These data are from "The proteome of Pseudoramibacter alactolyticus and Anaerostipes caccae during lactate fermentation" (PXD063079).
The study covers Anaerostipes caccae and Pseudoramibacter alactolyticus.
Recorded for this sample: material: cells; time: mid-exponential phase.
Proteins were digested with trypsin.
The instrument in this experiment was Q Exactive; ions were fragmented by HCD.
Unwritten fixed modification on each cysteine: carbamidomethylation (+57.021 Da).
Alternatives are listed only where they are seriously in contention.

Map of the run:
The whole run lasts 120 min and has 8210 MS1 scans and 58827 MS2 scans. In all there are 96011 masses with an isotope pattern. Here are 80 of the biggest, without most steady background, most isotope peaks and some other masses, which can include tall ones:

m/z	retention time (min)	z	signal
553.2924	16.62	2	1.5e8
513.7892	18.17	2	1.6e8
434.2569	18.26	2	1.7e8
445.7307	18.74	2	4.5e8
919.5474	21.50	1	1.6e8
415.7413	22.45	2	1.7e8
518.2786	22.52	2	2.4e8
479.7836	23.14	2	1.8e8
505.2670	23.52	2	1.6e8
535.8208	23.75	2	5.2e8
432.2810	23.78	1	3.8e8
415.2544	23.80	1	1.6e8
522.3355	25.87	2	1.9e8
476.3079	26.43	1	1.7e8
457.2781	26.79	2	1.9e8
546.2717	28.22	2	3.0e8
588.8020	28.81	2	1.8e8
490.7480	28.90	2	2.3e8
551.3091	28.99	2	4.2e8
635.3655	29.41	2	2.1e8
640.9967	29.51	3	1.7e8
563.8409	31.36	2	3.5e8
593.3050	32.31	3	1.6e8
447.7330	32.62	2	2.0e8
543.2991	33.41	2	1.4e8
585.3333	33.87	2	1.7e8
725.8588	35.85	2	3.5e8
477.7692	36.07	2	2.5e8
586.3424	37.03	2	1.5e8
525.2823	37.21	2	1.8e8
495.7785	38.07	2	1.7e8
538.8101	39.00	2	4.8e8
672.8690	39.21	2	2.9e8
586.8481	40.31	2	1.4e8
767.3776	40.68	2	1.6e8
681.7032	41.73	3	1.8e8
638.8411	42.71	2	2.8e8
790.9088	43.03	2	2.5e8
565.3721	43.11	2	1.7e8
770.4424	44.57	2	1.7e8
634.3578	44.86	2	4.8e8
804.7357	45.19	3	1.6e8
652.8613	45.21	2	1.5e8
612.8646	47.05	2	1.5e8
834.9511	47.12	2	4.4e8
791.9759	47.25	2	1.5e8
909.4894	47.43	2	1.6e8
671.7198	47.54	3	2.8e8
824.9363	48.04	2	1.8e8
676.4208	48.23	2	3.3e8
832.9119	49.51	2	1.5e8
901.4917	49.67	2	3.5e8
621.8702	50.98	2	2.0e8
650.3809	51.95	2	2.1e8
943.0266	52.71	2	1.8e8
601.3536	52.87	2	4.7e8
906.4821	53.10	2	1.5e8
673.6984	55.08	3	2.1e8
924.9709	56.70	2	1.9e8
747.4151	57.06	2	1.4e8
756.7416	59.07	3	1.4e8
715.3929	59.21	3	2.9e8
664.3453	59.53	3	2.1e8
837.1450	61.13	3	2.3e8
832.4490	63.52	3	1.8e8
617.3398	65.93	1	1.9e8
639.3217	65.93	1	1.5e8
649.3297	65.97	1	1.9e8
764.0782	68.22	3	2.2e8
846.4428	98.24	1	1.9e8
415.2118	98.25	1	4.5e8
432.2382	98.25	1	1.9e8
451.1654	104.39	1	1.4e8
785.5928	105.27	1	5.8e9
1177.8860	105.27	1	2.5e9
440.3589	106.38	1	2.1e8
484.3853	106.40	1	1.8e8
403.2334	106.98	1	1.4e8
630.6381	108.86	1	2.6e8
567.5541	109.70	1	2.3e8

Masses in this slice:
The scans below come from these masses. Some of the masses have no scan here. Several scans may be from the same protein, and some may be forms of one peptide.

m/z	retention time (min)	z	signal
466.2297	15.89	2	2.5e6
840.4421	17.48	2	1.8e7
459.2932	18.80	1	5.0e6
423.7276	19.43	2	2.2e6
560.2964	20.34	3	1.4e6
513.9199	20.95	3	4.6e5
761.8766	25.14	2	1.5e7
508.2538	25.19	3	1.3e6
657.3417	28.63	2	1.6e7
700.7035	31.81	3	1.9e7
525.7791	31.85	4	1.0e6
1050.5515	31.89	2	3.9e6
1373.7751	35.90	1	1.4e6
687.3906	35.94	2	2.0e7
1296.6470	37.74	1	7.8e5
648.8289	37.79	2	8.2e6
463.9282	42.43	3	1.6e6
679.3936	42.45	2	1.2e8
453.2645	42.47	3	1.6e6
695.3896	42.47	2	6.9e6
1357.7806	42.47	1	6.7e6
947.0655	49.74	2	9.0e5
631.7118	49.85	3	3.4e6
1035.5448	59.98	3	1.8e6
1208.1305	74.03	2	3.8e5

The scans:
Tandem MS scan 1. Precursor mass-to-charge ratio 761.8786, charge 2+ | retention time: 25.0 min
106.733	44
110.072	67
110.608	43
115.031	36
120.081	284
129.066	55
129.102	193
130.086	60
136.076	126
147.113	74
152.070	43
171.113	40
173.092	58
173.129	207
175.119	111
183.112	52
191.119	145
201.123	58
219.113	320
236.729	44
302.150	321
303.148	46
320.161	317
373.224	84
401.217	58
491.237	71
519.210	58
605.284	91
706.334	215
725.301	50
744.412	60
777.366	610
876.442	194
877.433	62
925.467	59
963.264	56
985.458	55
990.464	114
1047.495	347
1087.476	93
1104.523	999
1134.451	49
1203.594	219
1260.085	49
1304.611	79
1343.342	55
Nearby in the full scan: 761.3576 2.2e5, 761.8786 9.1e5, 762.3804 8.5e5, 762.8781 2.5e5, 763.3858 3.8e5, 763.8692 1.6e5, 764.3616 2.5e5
Peak annotations: 175.119: y1 +R | 491.237: y5 | 605.284: y6 +N | 706.334: y7 +T | 777.366: y8 +A | 876.442: y9 +V | 1047.495: y11 +GN | 1104.523: y12 +G | 1203.594: y13 +V | 219.113: b2 +FA | 320.161: b3 +T | 302.150: b3-H2O | 401.217: b4-H2O | 191.119: a2 | 129.066: int. AG | 171.113: int. VA | 173.092: int. AT | 173.129: int. TV-CO | 183.112: int. TV-H2O | 201.123: int. TV | 120.081: Imm-F
Proposed sequence: FATVGGNVATNAGGMR
Confidence in the match: very strong, 99%

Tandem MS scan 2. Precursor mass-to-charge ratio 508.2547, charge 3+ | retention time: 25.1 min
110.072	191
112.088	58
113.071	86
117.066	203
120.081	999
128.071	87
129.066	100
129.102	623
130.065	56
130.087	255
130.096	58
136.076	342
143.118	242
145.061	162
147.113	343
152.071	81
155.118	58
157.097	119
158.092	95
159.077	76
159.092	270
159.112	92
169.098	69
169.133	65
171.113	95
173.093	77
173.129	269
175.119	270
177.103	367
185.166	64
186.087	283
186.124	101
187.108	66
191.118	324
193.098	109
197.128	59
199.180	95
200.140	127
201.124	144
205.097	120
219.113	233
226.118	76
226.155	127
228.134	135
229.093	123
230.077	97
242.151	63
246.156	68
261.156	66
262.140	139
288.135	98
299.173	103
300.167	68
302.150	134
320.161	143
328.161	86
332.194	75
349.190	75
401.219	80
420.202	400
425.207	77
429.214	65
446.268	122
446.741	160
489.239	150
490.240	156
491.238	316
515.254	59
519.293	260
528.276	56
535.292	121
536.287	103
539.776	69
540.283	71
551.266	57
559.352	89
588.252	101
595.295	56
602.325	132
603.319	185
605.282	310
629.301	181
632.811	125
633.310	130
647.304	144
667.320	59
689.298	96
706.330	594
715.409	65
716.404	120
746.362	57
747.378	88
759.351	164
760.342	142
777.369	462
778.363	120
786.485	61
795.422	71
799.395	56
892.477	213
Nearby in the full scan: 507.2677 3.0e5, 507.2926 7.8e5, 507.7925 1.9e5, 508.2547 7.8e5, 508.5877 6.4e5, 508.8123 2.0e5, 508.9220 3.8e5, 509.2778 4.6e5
The same neutral mass as scan 1, in a different charge state and at about the same time. Recurring here: scan 1's b2, b3, y1, y5, y6, y7 and y8.
Peak annotations: 175.119: y1 +R | 420.202: y4 +GGM | 491.238: y5 +A | 605.282: y6 +N | 706.330: y7 +T | 777.369: y8 +A | 219.113: b2 +FA | 320.161: b3 +T | 158.092: y1-NH3 | 588.252: y6-NH3 | 689.298: y7-NH3 | 759.351: y8-H2O | 760.342: y8-NH3 | 302.150: b3-H2O | 401.219: b4-H2O | 515.254: b6-H2O | 629.301: b7-H2O | 191.118: a2 | 186.087: int. AGG | 229.093: int. GGN | 328.161: int. VGGN | 112.088: Imm-R-NH3 | 120.081: Imm-F
Proposed sequence: FATVGGNVATNAGGMR
Confidence in the match: very strong, 99%

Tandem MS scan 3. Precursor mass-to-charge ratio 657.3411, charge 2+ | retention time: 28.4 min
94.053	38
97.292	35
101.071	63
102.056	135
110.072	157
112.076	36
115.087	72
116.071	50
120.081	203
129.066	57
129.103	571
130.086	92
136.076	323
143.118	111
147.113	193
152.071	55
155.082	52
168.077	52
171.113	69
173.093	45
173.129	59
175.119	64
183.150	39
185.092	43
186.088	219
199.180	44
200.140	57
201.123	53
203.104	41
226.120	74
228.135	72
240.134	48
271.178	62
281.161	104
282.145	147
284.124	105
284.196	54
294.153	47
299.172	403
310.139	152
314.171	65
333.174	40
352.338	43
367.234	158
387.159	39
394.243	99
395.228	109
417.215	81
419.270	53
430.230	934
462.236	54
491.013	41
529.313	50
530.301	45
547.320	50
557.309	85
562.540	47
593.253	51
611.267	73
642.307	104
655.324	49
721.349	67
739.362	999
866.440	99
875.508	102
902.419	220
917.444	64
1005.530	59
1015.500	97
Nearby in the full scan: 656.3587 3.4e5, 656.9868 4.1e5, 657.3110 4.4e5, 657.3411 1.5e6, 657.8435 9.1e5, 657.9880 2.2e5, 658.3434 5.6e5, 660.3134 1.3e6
Peak annotations: 147.113: y1 +K | 333.174: y3 +GE | 430.230: y4 +P | 642.307: y6 +PD | 739.362: y7 +P | 902.419: y8 +Y | 1015.500: y9 +L | 186.088: b2 +QG | 299.172: b3 +L | 129.103: y1-H2O | 130.086: y1-NH3 | 721.349: y7-H2O | 168.077: b2-H2O | 281.161: b3-H2O | 282.145: b3-NH3 | 394.243: b4-H2O | 395.228: b4-NH3 | 557.309: b5-H2O | 866.440: b8-H2O | 101.071: a1 | 271.178: a3 | 143.118: int. GL-CO | 155.082: int. PG | 171.113: int. GL | 284.124: int. PGE | 284.196: int. GLL | 310.139: int. PPD | 593.253: int. PPDPGE | 102.056: Imm-E | 136.076: Imm-Y
Proposed sequence: QGLLYPPDPGEK
Confidence in the match: very strong, 99%

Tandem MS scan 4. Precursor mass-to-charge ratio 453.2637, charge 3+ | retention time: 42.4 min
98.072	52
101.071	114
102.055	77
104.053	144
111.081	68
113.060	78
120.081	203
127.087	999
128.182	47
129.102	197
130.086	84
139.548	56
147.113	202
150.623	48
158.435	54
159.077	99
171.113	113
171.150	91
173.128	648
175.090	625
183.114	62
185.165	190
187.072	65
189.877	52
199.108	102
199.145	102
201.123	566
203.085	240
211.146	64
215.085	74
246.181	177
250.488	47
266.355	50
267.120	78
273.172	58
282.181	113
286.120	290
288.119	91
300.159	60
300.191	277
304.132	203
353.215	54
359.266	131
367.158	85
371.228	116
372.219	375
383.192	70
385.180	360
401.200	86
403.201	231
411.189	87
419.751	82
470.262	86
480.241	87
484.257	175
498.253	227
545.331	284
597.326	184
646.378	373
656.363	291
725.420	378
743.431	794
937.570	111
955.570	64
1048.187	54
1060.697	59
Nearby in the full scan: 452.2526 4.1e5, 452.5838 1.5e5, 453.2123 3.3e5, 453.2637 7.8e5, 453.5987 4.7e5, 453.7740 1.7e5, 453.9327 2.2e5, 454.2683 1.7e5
Peak annotations: 147.113: y1 +K | 246.181: y2 +V | 359.266: y3 +I | 545.331: y5 +GE | 273.172: y5++ | 646.378: y6 +T | 743.431: y7 +P | 372.219: y7++ | 203.085: b2 +AM | 304.132: b3 +T | 403.201: b4 +V | 129.102: y1-H2O | 130.086: y1-NH3 | 725.420: y7-H2O | 419.751: y8-H2O++ | 937.570: y9-H2O | 286.120: b3-H2O | 484.257: b5-H2O | 175.090: a2 | 159.077: int. TG | 171.113: int. PT-CO | 171.150: int. VV-CO | 173.128: int. TV-CO | 183.114: int. TV-H2O | 187.072: int. GE | 199.108: int. PT | 199.145: int. VV | 201.123: int. TV | 211.146: int. LP | 282.181: int. TVV-H2O | 288.119: int. TGE | 300.191: int. TVV | 498.253: int. PTGEI | 597.326: int. PTGEIV | 102.055: Imm-E | 104.053: Imm-M
Proposed sequence: AMTVVLPTGEIVK
Confidence in the match: very strong, 99%

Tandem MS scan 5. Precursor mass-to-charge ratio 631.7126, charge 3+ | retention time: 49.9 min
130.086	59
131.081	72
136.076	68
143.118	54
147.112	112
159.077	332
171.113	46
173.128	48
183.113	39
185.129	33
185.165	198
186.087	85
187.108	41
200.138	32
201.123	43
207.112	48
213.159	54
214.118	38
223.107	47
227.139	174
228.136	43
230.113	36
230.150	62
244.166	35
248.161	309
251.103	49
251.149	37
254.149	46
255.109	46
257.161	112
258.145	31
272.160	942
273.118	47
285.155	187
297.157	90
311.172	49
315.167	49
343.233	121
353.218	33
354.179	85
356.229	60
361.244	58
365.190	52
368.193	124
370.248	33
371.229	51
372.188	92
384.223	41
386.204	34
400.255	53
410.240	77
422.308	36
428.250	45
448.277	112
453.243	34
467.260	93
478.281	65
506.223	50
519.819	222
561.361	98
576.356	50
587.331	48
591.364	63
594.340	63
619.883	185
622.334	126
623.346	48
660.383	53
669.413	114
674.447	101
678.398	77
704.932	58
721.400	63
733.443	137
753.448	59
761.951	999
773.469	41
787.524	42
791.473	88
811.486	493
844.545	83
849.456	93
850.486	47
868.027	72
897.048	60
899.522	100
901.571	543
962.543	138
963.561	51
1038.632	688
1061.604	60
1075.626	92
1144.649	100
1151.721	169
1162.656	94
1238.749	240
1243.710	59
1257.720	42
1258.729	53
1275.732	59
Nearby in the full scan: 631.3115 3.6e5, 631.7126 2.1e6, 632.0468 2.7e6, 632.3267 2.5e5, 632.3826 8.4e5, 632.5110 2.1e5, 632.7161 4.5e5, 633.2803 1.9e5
Peak annotations: 147.112: y1 +K | 248.161: y2 +T | 361.244: y3 +I | 448.277: y4 +S | 561.361: y5 +L | 674.447: y6 +I | 787.524: y7 +I | 844.545: y8 +G | 901.571: y9 +G | 1038.632: y10 +H | 519.819: y10++ | 1151.721: y11 +I | 576.356: y11++ | 1238.749: y12 +S | 619.883: y12++ | 669.413: y13++ +V | 704.932: y14++ +A | 733.443: y15++ +G | 761.951: y16++ +G | 811.486: y17++ +V | 868.027: y18++ +L | 159.077: b2 +TG | 272.160: b3 +L | 371.229: b4 +V | 428.250: b5 +G | 130.086: y1-NH3 | 230.150: y2-H2O | 343.233: y3-H2O | 254.149: b3-H2O | 353.218: b4-H2O | 410.240: b5-H2O | 467.260: b6-H2O | 131.081: a2 | 244.166: a3 | 400.255: a5 | 143.118: int. GL-CO | 171.113: int. GL | 173.128: int. SI-CO | 183.113: int. SI-H2O | 185.165: int. LV-CO | 186.087: int. GGA | 187.108: int. VS | 201.123: int. SI | 213.159: int. LV | 214.118: int. VGG | 228.136: int. GAV | 251.149: int. IH | 258.145: int. AVS | 285.155: int. VGGA | 315.167: int. GAVS
Proposed sequence: TGLVGGAVSIHGGIILSITK
Confidence in the match: very strong, 99%

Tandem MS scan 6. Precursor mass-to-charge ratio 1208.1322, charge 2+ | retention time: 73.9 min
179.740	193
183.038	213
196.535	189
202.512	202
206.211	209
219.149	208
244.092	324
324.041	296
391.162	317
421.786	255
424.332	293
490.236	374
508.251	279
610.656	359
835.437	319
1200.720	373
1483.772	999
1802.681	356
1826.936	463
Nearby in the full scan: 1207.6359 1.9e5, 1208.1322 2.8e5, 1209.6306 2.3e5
Peak annotations: 1483.772: y14 | 244.092: b2 +EN | 391.162: b3 +F | 490.236: b4 +V
Proposed sequence: ENFVVTIQPGVLLNDLAEDAEK isolated at M+1
Confidence in the match: weak, 55%

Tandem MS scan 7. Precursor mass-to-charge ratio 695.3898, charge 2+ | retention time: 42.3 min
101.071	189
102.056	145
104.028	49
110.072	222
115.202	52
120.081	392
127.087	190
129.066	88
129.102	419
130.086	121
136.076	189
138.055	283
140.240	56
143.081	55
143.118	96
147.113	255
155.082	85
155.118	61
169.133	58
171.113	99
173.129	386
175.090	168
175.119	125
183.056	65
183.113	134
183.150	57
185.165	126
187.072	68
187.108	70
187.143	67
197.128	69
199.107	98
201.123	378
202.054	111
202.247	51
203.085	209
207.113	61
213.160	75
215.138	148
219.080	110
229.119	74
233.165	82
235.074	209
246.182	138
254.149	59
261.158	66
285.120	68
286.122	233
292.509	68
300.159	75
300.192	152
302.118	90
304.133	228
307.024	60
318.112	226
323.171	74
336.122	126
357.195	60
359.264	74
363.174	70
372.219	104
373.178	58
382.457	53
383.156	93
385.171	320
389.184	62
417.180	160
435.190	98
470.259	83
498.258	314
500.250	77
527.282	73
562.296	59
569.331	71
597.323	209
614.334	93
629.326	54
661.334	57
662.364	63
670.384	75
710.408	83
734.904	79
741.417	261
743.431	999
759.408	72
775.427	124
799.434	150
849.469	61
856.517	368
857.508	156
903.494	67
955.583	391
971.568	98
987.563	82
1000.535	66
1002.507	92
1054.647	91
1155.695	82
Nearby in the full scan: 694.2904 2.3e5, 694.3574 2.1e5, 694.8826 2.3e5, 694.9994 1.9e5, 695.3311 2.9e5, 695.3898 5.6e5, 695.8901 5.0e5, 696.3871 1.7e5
Compared with scan 4, the neutral mass is about 32.00 Da heavier. The peaks in common include that scan's y1, y2, y3, y7 and y7++. Shifted by that mass: that scan's b2 to 235.074, b3 to 336.122, b4 to 435.190.
Peak annotations: 147.113: y1 +K | 246.182: y2 +V | 359.264: y3 +I | 743.431: y7 | 372.219: y7++ | 856.517: y8 +L | 955.583: y9 +V | 1054.647: y10 +V | 1155.695: y11 +T | 235.074: b2 +AM[+31.9898] | 336.122: b3 +T | 435.190: b4 +V | 129.102: y1-H2O | 130.086: y1-NH3 | 318.112: b3-H2O | 417.180: b4-H2O | 629.326: b6-H2O | 300.192: int. TVV | 385.171: int. PTGE | 498.258: int. PTGEI | 597.323: int. PTGEIV | 102.056: Imm-E
Proposed sequence: AM[+31.9898]TVVLPTGEIVK
Confidence in the match: strong, 85%

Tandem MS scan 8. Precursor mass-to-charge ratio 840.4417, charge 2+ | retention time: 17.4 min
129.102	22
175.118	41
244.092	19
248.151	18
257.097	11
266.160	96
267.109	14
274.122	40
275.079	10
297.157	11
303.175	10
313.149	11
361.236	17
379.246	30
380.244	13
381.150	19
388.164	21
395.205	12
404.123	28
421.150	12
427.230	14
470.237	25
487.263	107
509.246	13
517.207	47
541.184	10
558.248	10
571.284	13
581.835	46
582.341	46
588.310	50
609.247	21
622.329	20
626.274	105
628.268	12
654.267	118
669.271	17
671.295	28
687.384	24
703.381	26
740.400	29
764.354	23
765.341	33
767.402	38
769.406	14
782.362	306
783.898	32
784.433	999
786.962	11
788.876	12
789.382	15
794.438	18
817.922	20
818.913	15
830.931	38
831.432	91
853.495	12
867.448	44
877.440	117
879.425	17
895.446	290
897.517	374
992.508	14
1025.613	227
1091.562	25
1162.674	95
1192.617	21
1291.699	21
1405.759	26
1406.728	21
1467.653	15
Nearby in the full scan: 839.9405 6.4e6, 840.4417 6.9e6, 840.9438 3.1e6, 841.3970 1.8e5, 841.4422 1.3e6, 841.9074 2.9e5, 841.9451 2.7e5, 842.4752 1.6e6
Peak annotations: 175.118: y1 +R | 303.175: y3 +GA | 487.263: y5 +PS | 588.310: y6 +T | 687.384: y7 +V | 784.433: y8 +P | 897.517: y9 +I | 1025.613: y10 +K | 1162.674: y11 +H | 581.835: y11++ | 1291.699: y12 +E | 1405.759: y13 +N | 703.381: y13++ | 274.122: b2 +LC | 388.164: b3 +N | 517.207: b4 +E | 654.267: b5 +H | 782.362: b6 +K | 895.446: b7 +I | 992.508: b8 +P | 1091.562: b9 +V | 1192.617: b10 +T | 470.237: y5-NH3 | 571.284: y6-NH3 | 767.402: y8-NH3 | 764.354: b6-H2O | 765.341: b6-NH3 | 877.440: b7-H2O | 626.274: a5 | 867.448: a7 | 830.931: prec-H2O++ | 831.432: prec-NH3++ | 244.092: int. NE | 266.160: int. HK | 267.109: int. EH | 275.079: int. CN | 313.149: int. PSGA | 379.246: int. HKI | 381.150: int. NEH | 395.205: int. EHK | 404.123: int. CNE | 509.246: int. NEHK | 541.184: int. CNEH | 582.341: y11++ isotope
Proposed sequence: LCNEHKIPVTPSGAR isolated at M+1
Confidence in the match: very strong, 99%

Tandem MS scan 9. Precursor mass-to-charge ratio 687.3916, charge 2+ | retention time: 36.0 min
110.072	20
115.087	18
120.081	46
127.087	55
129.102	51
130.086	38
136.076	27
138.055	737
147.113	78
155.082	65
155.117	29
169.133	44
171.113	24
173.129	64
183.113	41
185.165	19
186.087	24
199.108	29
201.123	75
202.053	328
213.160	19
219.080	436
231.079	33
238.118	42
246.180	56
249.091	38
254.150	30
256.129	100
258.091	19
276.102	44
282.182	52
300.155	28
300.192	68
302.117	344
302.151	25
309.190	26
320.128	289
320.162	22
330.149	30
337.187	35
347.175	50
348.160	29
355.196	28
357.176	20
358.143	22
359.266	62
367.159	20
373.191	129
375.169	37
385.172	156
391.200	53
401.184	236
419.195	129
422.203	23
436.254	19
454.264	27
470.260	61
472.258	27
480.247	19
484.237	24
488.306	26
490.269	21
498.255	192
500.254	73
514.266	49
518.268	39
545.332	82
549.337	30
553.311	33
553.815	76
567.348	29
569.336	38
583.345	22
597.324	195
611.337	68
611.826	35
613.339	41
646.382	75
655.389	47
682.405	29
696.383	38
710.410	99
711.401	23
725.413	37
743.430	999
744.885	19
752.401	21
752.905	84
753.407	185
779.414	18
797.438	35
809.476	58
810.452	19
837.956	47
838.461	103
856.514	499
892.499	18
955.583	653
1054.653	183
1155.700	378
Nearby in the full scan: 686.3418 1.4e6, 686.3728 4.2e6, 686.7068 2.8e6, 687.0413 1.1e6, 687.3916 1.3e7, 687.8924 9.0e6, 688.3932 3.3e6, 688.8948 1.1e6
Compared with scan 4, this peptide measures about 16.00 Da heavier. Shared peaks include scan 4's y1, y2, y3, y5, y6 and y7. Moved by the same mass: scan 4's b2 to 219.080, b3 to 320.128, b4 to 419.195.
Peak annotations: 147.113: y1 +K | 246.180: y2 +V | 359.266: y3 +I | 488.306: y4 +E | 545.332: y5 +G | 646.382: y6 +T | 743.430: y7 +P | 856.514: y8 +L | 955.583: y9 +V | 1054.653: y10 +V | 1155.700: y11 +T | 219.080: b2 +AM[+15.9949] | 320.128: b3 +T | 419.195: b4 +V | 518.268: b5 +V | 129.102: y1-H2O | 130.086: y1-NH3 | 725.413: y7-H2O | 155.082: b2-CH4SO | 256.129: b3-CH4SO | 302.117: b3-H2O | 355.196: b4-CH4SO | 401.184: b4-H2O | 454.264: b5-CH4SO | 500.254: b5-H2O | 567.348: b6-CH4SO | 613.339: b6-H2O | 391.200: a4 | 490.269: a5 | 655.389: prec-CH4SO++ | 171.113: int. PT-CO | 173.129: int. TV-CO | 183.113: int. TV-H2O | 185.165: int. VL-CO | 199.108: int. PT | 201.123: int. TV | 213.160: int. VL | 231.079: int. M[+15.9949]T-H2O | 249.091: int. M[+15.9949]T | 282.182: int. TVV-H2O | 300.155: int. GEI | 300.192: int. TVV | 330.149: int. M[+15.9949]TV-H2O | 348.160: int. M[+15.9949]TV | 385.172: int. PTGE | 498.255: int. PTGEI | 597.324: int. PTGEIV
Proposed sequence: AM[+15.9949]TVVLPTGEIVK
Confidence in the match: very strong, 99%

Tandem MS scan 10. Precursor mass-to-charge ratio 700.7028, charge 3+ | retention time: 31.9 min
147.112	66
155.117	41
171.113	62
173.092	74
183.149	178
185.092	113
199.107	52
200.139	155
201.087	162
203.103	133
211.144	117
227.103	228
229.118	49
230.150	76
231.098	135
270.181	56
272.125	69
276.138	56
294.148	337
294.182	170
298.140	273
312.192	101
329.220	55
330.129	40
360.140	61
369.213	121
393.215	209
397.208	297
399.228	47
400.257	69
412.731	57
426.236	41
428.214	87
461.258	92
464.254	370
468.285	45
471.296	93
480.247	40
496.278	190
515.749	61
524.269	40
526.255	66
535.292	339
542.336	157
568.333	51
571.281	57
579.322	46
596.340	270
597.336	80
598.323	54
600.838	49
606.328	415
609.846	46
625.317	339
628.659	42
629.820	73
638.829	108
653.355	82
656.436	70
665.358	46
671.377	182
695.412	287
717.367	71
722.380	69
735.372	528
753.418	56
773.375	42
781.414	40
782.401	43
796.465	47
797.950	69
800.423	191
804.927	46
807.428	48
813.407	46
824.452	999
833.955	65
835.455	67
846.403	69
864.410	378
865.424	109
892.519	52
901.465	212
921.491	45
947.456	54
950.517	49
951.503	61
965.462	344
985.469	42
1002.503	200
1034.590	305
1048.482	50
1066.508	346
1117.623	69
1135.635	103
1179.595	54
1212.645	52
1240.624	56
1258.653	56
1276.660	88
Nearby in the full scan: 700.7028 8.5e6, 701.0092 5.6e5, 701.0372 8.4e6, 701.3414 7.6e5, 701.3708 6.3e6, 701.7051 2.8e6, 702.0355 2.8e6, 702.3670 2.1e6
Peak annotations: 147.112: y1 +K | 294.148: y2 +M[+15.9949] | 393.215: y3 +V | 464.254: y4 +A | 535.292: y5 +A | 606.328: y6 +A | 735.372: y7 +E | 864.410: y8 +E | 965.462: y9 +T | 1066.508: y10 +T | 1179.595: y11 +L | 638.829: y12++ +P | 200.139: b2 +AK | 426.236: b4 +PE | 596.340: b6 +AV | 695.412: b7 +V | 824.452: b8 +E | 412.731: b8++ | 461.258: b9++ +P | 1034.590: b10 +L | 1135.635: b11 +T | 230.150: y2-CH4SO | 276.138: y2-H2O | 329.220: y3-CH4SO | 400.257: y4-CH4SO | 471.296: y5-CH4SO | 671.377: y7-CH4SO | 717.367: y7-H2O | 846.403: y8-H2O | 901.465: y9-CH4SO | 947.456: y9-H2O | 1212.645: y12-CH4SO | 629.820: y12-H2O++ | 480.247: b5-NH3 | 807.428: b8-NH3 | 1117.623: b11-H2O | 609.846: b12-H2O++ | 171.113: int. AV | 173.092: int. EA-CO | 183.149: int. PL-CO | 185.092: int. TT-H2O | 199.107: int. PE-CO | 201.087: int. EA | 203.103: int. TT | 211.144: int. PL | 227.103: int. PE | 229.118: int. VE | 231.098: int. TE | 270.181: int. AVV | 272.125: int. EAA | 294.182: int. PLT-H2O | 298.140: int. PEA | 312.192: int. PLT | 330.129: int. EEA | 360.140: int. TEE | 397.208: int. PEAV | 496.278: int. PEAVV | 625.317: int. PEAVVE
Proposed sequence: AKPEAVVEPLTTEEAAAVM[+15.9949]K
Confidence in the match: very strong, 99%

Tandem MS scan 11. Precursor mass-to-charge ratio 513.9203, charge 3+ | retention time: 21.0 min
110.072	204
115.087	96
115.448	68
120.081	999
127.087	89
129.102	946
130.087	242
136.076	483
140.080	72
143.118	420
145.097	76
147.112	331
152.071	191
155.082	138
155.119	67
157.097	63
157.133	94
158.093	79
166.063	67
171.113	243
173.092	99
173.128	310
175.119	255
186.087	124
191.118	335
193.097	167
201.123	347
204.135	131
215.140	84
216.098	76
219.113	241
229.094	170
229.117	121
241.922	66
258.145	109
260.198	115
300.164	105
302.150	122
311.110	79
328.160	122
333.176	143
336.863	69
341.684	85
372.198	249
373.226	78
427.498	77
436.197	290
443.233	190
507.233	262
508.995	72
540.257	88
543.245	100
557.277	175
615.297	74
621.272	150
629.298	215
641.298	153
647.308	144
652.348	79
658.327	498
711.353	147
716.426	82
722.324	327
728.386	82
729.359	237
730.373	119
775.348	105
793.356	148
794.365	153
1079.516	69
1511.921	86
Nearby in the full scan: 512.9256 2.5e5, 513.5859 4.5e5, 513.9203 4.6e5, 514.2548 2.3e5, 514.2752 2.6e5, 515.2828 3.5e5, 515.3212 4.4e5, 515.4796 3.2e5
Peak annotations: 175.119: y1 +R | 436.197: y4 +GGM[+15.9949] | 507.233: y5 +A | 621.272: y6 +N | 722.324: y7 +T | 793.356: y8 +A | 219.113: b2 +FA | 647.308: b7 | 158.093: y1-NH3 | 372.198: y4-CH4SO | 443.233: y5-CH4SO | 557.277: y6-CH4SO | 658.327: y7-CH4SO | 775.348: y8-H2O | 302.150: b3-H2O | 629.298: b7-H2O | 728.386: b8-H2O | 729.359: b8-NH3 | 191.118: a2 | 186.087: int. AGG | 229.094: int. GGN | 258.145: int. TVG | 328.160: int. VGGN | 120.081: Imm-F | 794.365: y8 isotope
Proposed sequence: FATVGGNVATNAGGM[+15.9949]R isolated at M+1
Confidence in the match: very strong, 99%

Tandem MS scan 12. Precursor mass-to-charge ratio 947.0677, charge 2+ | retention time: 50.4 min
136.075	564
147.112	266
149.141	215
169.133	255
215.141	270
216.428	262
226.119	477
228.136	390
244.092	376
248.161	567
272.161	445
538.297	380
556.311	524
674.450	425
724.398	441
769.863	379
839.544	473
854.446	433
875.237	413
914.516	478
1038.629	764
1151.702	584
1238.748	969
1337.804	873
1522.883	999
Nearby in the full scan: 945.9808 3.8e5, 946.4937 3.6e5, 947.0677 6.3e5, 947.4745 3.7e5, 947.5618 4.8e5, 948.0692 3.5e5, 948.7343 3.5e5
The same neutral mass as scan 5, in a different charge state and at about the same time. Shared peaks include that scan's b3, y1, y2, y6, y10, y11 and y12.
Peak annotations: 147.112: y1 +K | 248.161: y2 +T | 674.450: y6 | 1038.629: y10 | 1151.702: y11 +I | 1238.748: y12 +S | 1337.804: y13 +V | 1522.883: y16 +GGA | 272.161: b3 +TGL | 556.311: b7 | 538.297: b7-H2O | 724.398: b9-H2O | 215.141: int. IT | 228.136: int. GAV
Proposed sequence: TGLVGGAVSIHGGIILSITK
Confidence in the match: strong, 90%

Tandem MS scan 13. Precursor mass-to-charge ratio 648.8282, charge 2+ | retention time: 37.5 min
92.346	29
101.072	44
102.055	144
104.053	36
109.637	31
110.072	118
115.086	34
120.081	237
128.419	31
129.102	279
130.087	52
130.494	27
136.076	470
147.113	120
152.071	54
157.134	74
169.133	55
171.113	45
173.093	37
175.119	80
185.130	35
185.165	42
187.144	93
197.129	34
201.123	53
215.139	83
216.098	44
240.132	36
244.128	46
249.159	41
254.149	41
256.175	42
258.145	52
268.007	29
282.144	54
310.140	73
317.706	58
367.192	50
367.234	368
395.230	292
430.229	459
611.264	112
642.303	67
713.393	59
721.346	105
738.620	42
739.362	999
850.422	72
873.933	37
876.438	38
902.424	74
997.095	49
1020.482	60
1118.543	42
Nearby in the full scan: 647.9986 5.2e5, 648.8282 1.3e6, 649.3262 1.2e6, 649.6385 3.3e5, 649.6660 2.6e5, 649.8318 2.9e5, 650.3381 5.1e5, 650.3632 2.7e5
Against scan 3, the neutral mass is about 17.03 Da lighter. Recurring here: scan 3's y1, y4, y6, y7 and y8. Moved by the same mass: that scan's b3 to 282.144.
Peak annotations: 147.113: y1 +K | 430.229: y4 +PGE | 642.303: y6 +PD | 739.362: y7 +P | 902.424: y8 +Y | 282.144: b3 +[-17.0265]-QGL | 395.230: b4 +L | 129.102: y1-H2O | 130.087: y1-NH3 | 258.145: y2-H2O | 721.346: y7-H2O | 254.149: a3 | 367.234: a4 | 171.113: int. GL | 310.140: int. PPD | 101.072: Imm-Q | 102.055: Imm-E | 136.076: Imm-Y
Proposed sequence: [-17.0265]-QGLLYPPDPGEK
Confidence in the match: very strong, 99%

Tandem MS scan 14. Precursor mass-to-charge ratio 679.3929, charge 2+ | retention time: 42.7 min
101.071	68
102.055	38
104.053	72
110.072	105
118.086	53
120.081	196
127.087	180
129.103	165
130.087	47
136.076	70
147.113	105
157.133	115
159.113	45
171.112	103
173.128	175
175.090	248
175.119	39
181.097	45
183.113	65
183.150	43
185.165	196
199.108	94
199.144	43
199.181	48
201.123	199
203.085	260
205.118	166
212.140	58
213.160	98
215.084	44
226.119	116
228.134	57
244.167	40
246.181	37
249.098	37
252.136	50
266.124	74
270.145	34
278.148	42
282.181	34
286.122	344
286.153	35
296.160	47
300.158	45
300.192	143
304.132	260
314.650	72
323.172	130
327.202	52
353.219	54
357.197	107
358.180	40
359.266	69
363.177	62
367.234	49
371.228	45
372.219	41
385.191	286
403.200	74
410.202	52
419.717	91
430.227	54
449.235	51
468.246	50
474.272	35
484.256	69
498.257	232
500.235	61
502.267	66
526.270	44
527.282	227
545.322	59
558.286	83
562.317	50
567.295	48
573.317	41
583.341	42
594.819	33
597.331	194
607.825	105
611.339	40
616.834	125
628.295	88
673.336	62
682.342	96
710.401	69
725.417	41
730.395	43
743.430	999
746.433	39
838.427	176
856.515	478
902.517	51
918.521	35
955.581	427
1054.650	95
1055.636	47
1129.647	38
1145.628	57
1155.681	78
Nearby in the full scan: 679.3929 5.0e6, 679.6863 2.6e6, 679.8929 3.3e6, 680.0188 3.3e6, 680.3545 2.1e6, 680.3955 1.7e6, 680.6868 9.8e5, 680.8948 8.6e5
The same neutral mass as scan 4, in a different charge state and at about the same time. Shared peaks include scan 4's b3, b4, y1, y2, y3, y5, y7 and y7++.
Peak annotations: 147.113: y1 +K | 246.181: y2 +V | 359.266: y3 +I | 545.322: y5 +GE | 743.430: y7 +PT | 372.219: y7++ | 856.515: y8 +L | 955.581: y9 +V | 1054.650: y10 +V | 203.085: b2 +AM | 304.132: b3 +T | 403.200: b4 +V | 502.267: b5 +V | 129.103: y1-H2O | 130.087: y1-NH3 | 725.417: y7-H2O | 286.122: b3-H2O | 385.191: b4-H2O | 484.256: b5-H2O | 175.090: a2 | 474.272: a5 | 282.181: int. TVV-H2O | 300.192: int. TVV | 498.257: int. PTGEI | 102.055: Imm-E | 104.053: Imm-M
Proposed sequence: AMTVVLPTGEIVK
Confidence in the match: very strong, 99%

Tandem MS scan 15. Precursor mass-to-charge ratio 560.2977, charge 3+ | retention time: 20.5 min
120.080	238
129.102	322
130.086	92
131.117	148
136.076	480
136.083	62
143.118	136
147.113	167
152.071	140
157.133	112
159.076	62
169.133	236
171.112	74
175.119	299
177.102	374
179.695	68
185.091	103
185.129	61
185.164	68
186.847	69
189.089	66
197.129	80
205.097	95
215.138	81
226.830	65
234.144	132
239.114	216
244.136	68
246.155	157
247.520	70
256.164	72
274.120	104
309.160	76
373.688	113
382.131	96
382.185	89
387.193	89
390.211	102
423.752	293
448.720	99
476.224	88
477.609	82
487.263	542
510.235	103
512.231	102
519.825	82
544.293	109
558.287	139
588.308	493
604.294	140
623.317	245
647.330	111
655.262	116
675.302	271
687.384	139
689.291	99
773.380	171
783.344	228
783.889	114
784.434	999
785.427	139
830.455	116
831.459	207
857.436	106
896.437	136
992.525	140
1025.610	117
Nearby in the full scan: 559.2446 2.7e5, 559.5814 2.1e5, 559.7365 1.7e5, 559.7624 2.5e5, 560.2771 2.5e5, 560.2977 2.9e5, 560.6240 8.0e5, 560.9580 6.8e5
Peak annotations: 175.119: y1 +R | 246.155: y2 +A | 390.211: y4 +SG | 487.263: y5 +P | 244.136: y5++ | 588.308: y6 +T | 687.384: y7 +V | 784.434: y8 +P | 1025.610: y10 +KI | 274.120: b2 +LC
Proposed sequence: LCNEHKIPVTPSGAR
Confidence in the match: very strong, 99%

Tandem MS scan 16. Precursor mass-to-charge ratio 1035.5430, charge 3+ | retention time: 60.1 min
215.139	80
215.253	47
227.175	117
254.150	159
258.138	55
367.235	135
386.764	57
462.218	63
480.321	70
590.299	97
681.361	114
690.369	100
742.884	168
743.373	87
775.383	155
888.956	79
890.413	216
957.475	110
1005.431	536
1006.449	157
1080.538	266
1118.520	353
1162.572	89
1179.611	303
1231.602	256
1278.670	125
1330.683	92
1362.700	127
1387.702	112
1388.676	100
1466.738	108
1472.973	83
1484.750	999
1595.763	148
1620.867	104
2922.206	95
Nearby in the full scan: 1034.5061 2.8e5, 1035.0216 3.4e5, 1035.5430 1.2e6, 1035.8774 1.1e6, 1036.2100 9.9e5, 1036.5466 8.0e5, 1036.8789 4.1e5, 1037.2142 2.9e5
Peak annotations: 462.218: y4 | 775.383: y7 +LAE | 890.413: y8 +D | 1005.431: y9 +N[+0.9840] | 1118.520: y10 +L | 1231.602: y11 +L | 1330.683: y12 +V | 1387.702: y13 +G | 1484.750: y14 +P | 742.884: y14++ | 227.175: b2 +IL | 690.369: b6 | 1080.538: b9 +ENF | 1179.611: b10 +V | 590.299: b10++ | 1278.670: b11 +V | 1620.867: b14 +TIQ | 1466.738: y14-H2O | 1595.763: y15-NH3 | 1162.572: b10-NH3 | 1362.700: b12-NH3 | 681.361: b12-H2O++ | 215.139: int. TI | 254.150: int. PGV | 367.235: int. PGVL | 480.321: int. PGVLL
Proposed sequence: ILGYDKENFVVTIQPGVLLN[+0.9840]DLAEDAEK
Confidence in the match: very strong, 99%

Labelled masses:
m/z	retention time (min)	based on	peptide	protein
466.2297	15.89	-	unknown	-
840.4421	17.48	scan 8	LCNEHKIPVTPSGAR isolated at M+1	Glycolate oxidase, subunit GlcD (B0MCQ3)
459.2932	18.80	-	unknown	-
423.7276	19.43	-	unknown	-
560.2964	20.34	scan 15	LCNEHKIPVTPSGAR	Glycolate oxidase, subunit GlcD (B0MCQ3)
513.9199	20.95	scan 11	FATVGGNVATNAGGM[+15.9949]R isolated at M+1	Glycolate oxidase, subunit GlcD (B0MCQ3)
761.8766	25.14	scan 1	FATVGGNVATNAGGMR	Glycolate oxidase, subunit GlcD (B0MCQ3)
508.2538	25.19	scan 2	FATVGGNVATNAGGMR	Glycolate oxidase, subunit GlcD (B0MCQ3)
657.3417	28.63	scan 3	QGLLYPPDPGEK	Glycolate oxidase, subunit GlcD (B0MCQ3)
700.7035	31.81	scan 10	AKPEAVVEPLTTEEAAAVM[+15.9949]K	Glycolate oxidase, subunit GlcD (B0MCQ3)
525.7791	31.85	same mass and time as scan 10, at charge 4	AKPEAVVEPLTTEEAAAVM[+15.9949]K	Glycolate oxidase, subunit GlcD (B0MCQ3)
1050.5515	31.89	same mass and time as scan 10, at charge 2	AKPEAVVEPLTTEEAAAVM[+15.9949]K	Glycolate oxidase, subunit GlcD (B0MCQ3)
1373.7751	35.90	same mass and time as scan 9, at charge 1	AM[+15.9949]TVVLPTGEIVK	Glycolate oxidase, subunit GlcD (B0MCQ3)
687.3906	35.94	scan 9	AM[+15.9949]TVVLPTGEIVK	Glycolate oxidase, subunit GlcD (B0MCQ3)
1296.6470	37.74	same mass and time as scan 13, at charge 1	[-17.0265]-QGLLYPPDPGEK	Glycolate oxidase, subunit GlcD (B0MCQ3)
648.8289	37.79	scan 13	[-17.0265]-QGLLYPPDPGEK	Glycolate oxidase, subunit GlcD (B0MCQ3)
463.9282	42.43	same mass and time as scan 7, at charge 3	AM[+31.9898]TVVLPTGEIVK	Glycolate oxidase, subunit GlcD (B0MCQ3)
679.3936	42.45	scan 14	AMTVVLPTGEIVK	Glycolate oxidase, subunit GlcD (B0MCQ3)
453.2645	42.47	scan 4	AMTVVLPTGEIVK	Glycolate oxidase, subunit GlcD (B0MCQ3)
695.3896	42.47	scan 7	AM[+31.9898]TVVLPTGEIVK	Glycolate oxidase, subunit GlcD (B0MCQ3)
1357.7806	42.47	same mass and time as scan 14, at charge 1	AMTVVLPTGEIVK	Glycolate oxidase, subunit GlcD (B0MCQ3)
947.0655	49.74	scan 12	TGLVGGAVSIHGGIILSITK	Glycolate oxidase, subunit GlcD (B0MCQ3)
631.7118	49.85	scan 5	TGLVGGAVSIHGGIILSITK	Glycolate oxidase, subunit GlcD (B0MCQ3)
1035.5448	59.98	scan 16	ILGYDKENFVVTIQPGVLLN[+0.9840]DLAEDAEK	Glycolate oxidase, subunit GlcD (B0MCQ3)
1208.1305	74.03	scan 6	ENFVVTIQPGVLLNDLAEDAEK isolated at M+1 (uncertain)	Glycolate oxidase, subunit GlcD (B0MCQ3), if the peptide is right

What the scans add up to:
- Scans 1, 2, 3, 4, 5, 7, 8, 9, 10, 11, 12, 13, 14, 15 and 16: 7 peptides of Glycolate oxidase, subunit GlcD (ANACAC_01345, B0MCQ3, Anaerostipes caccae). These scans cover residues 46-100, 104-159 and 172-184 of its 475 residues. Scan 6 may belong here too.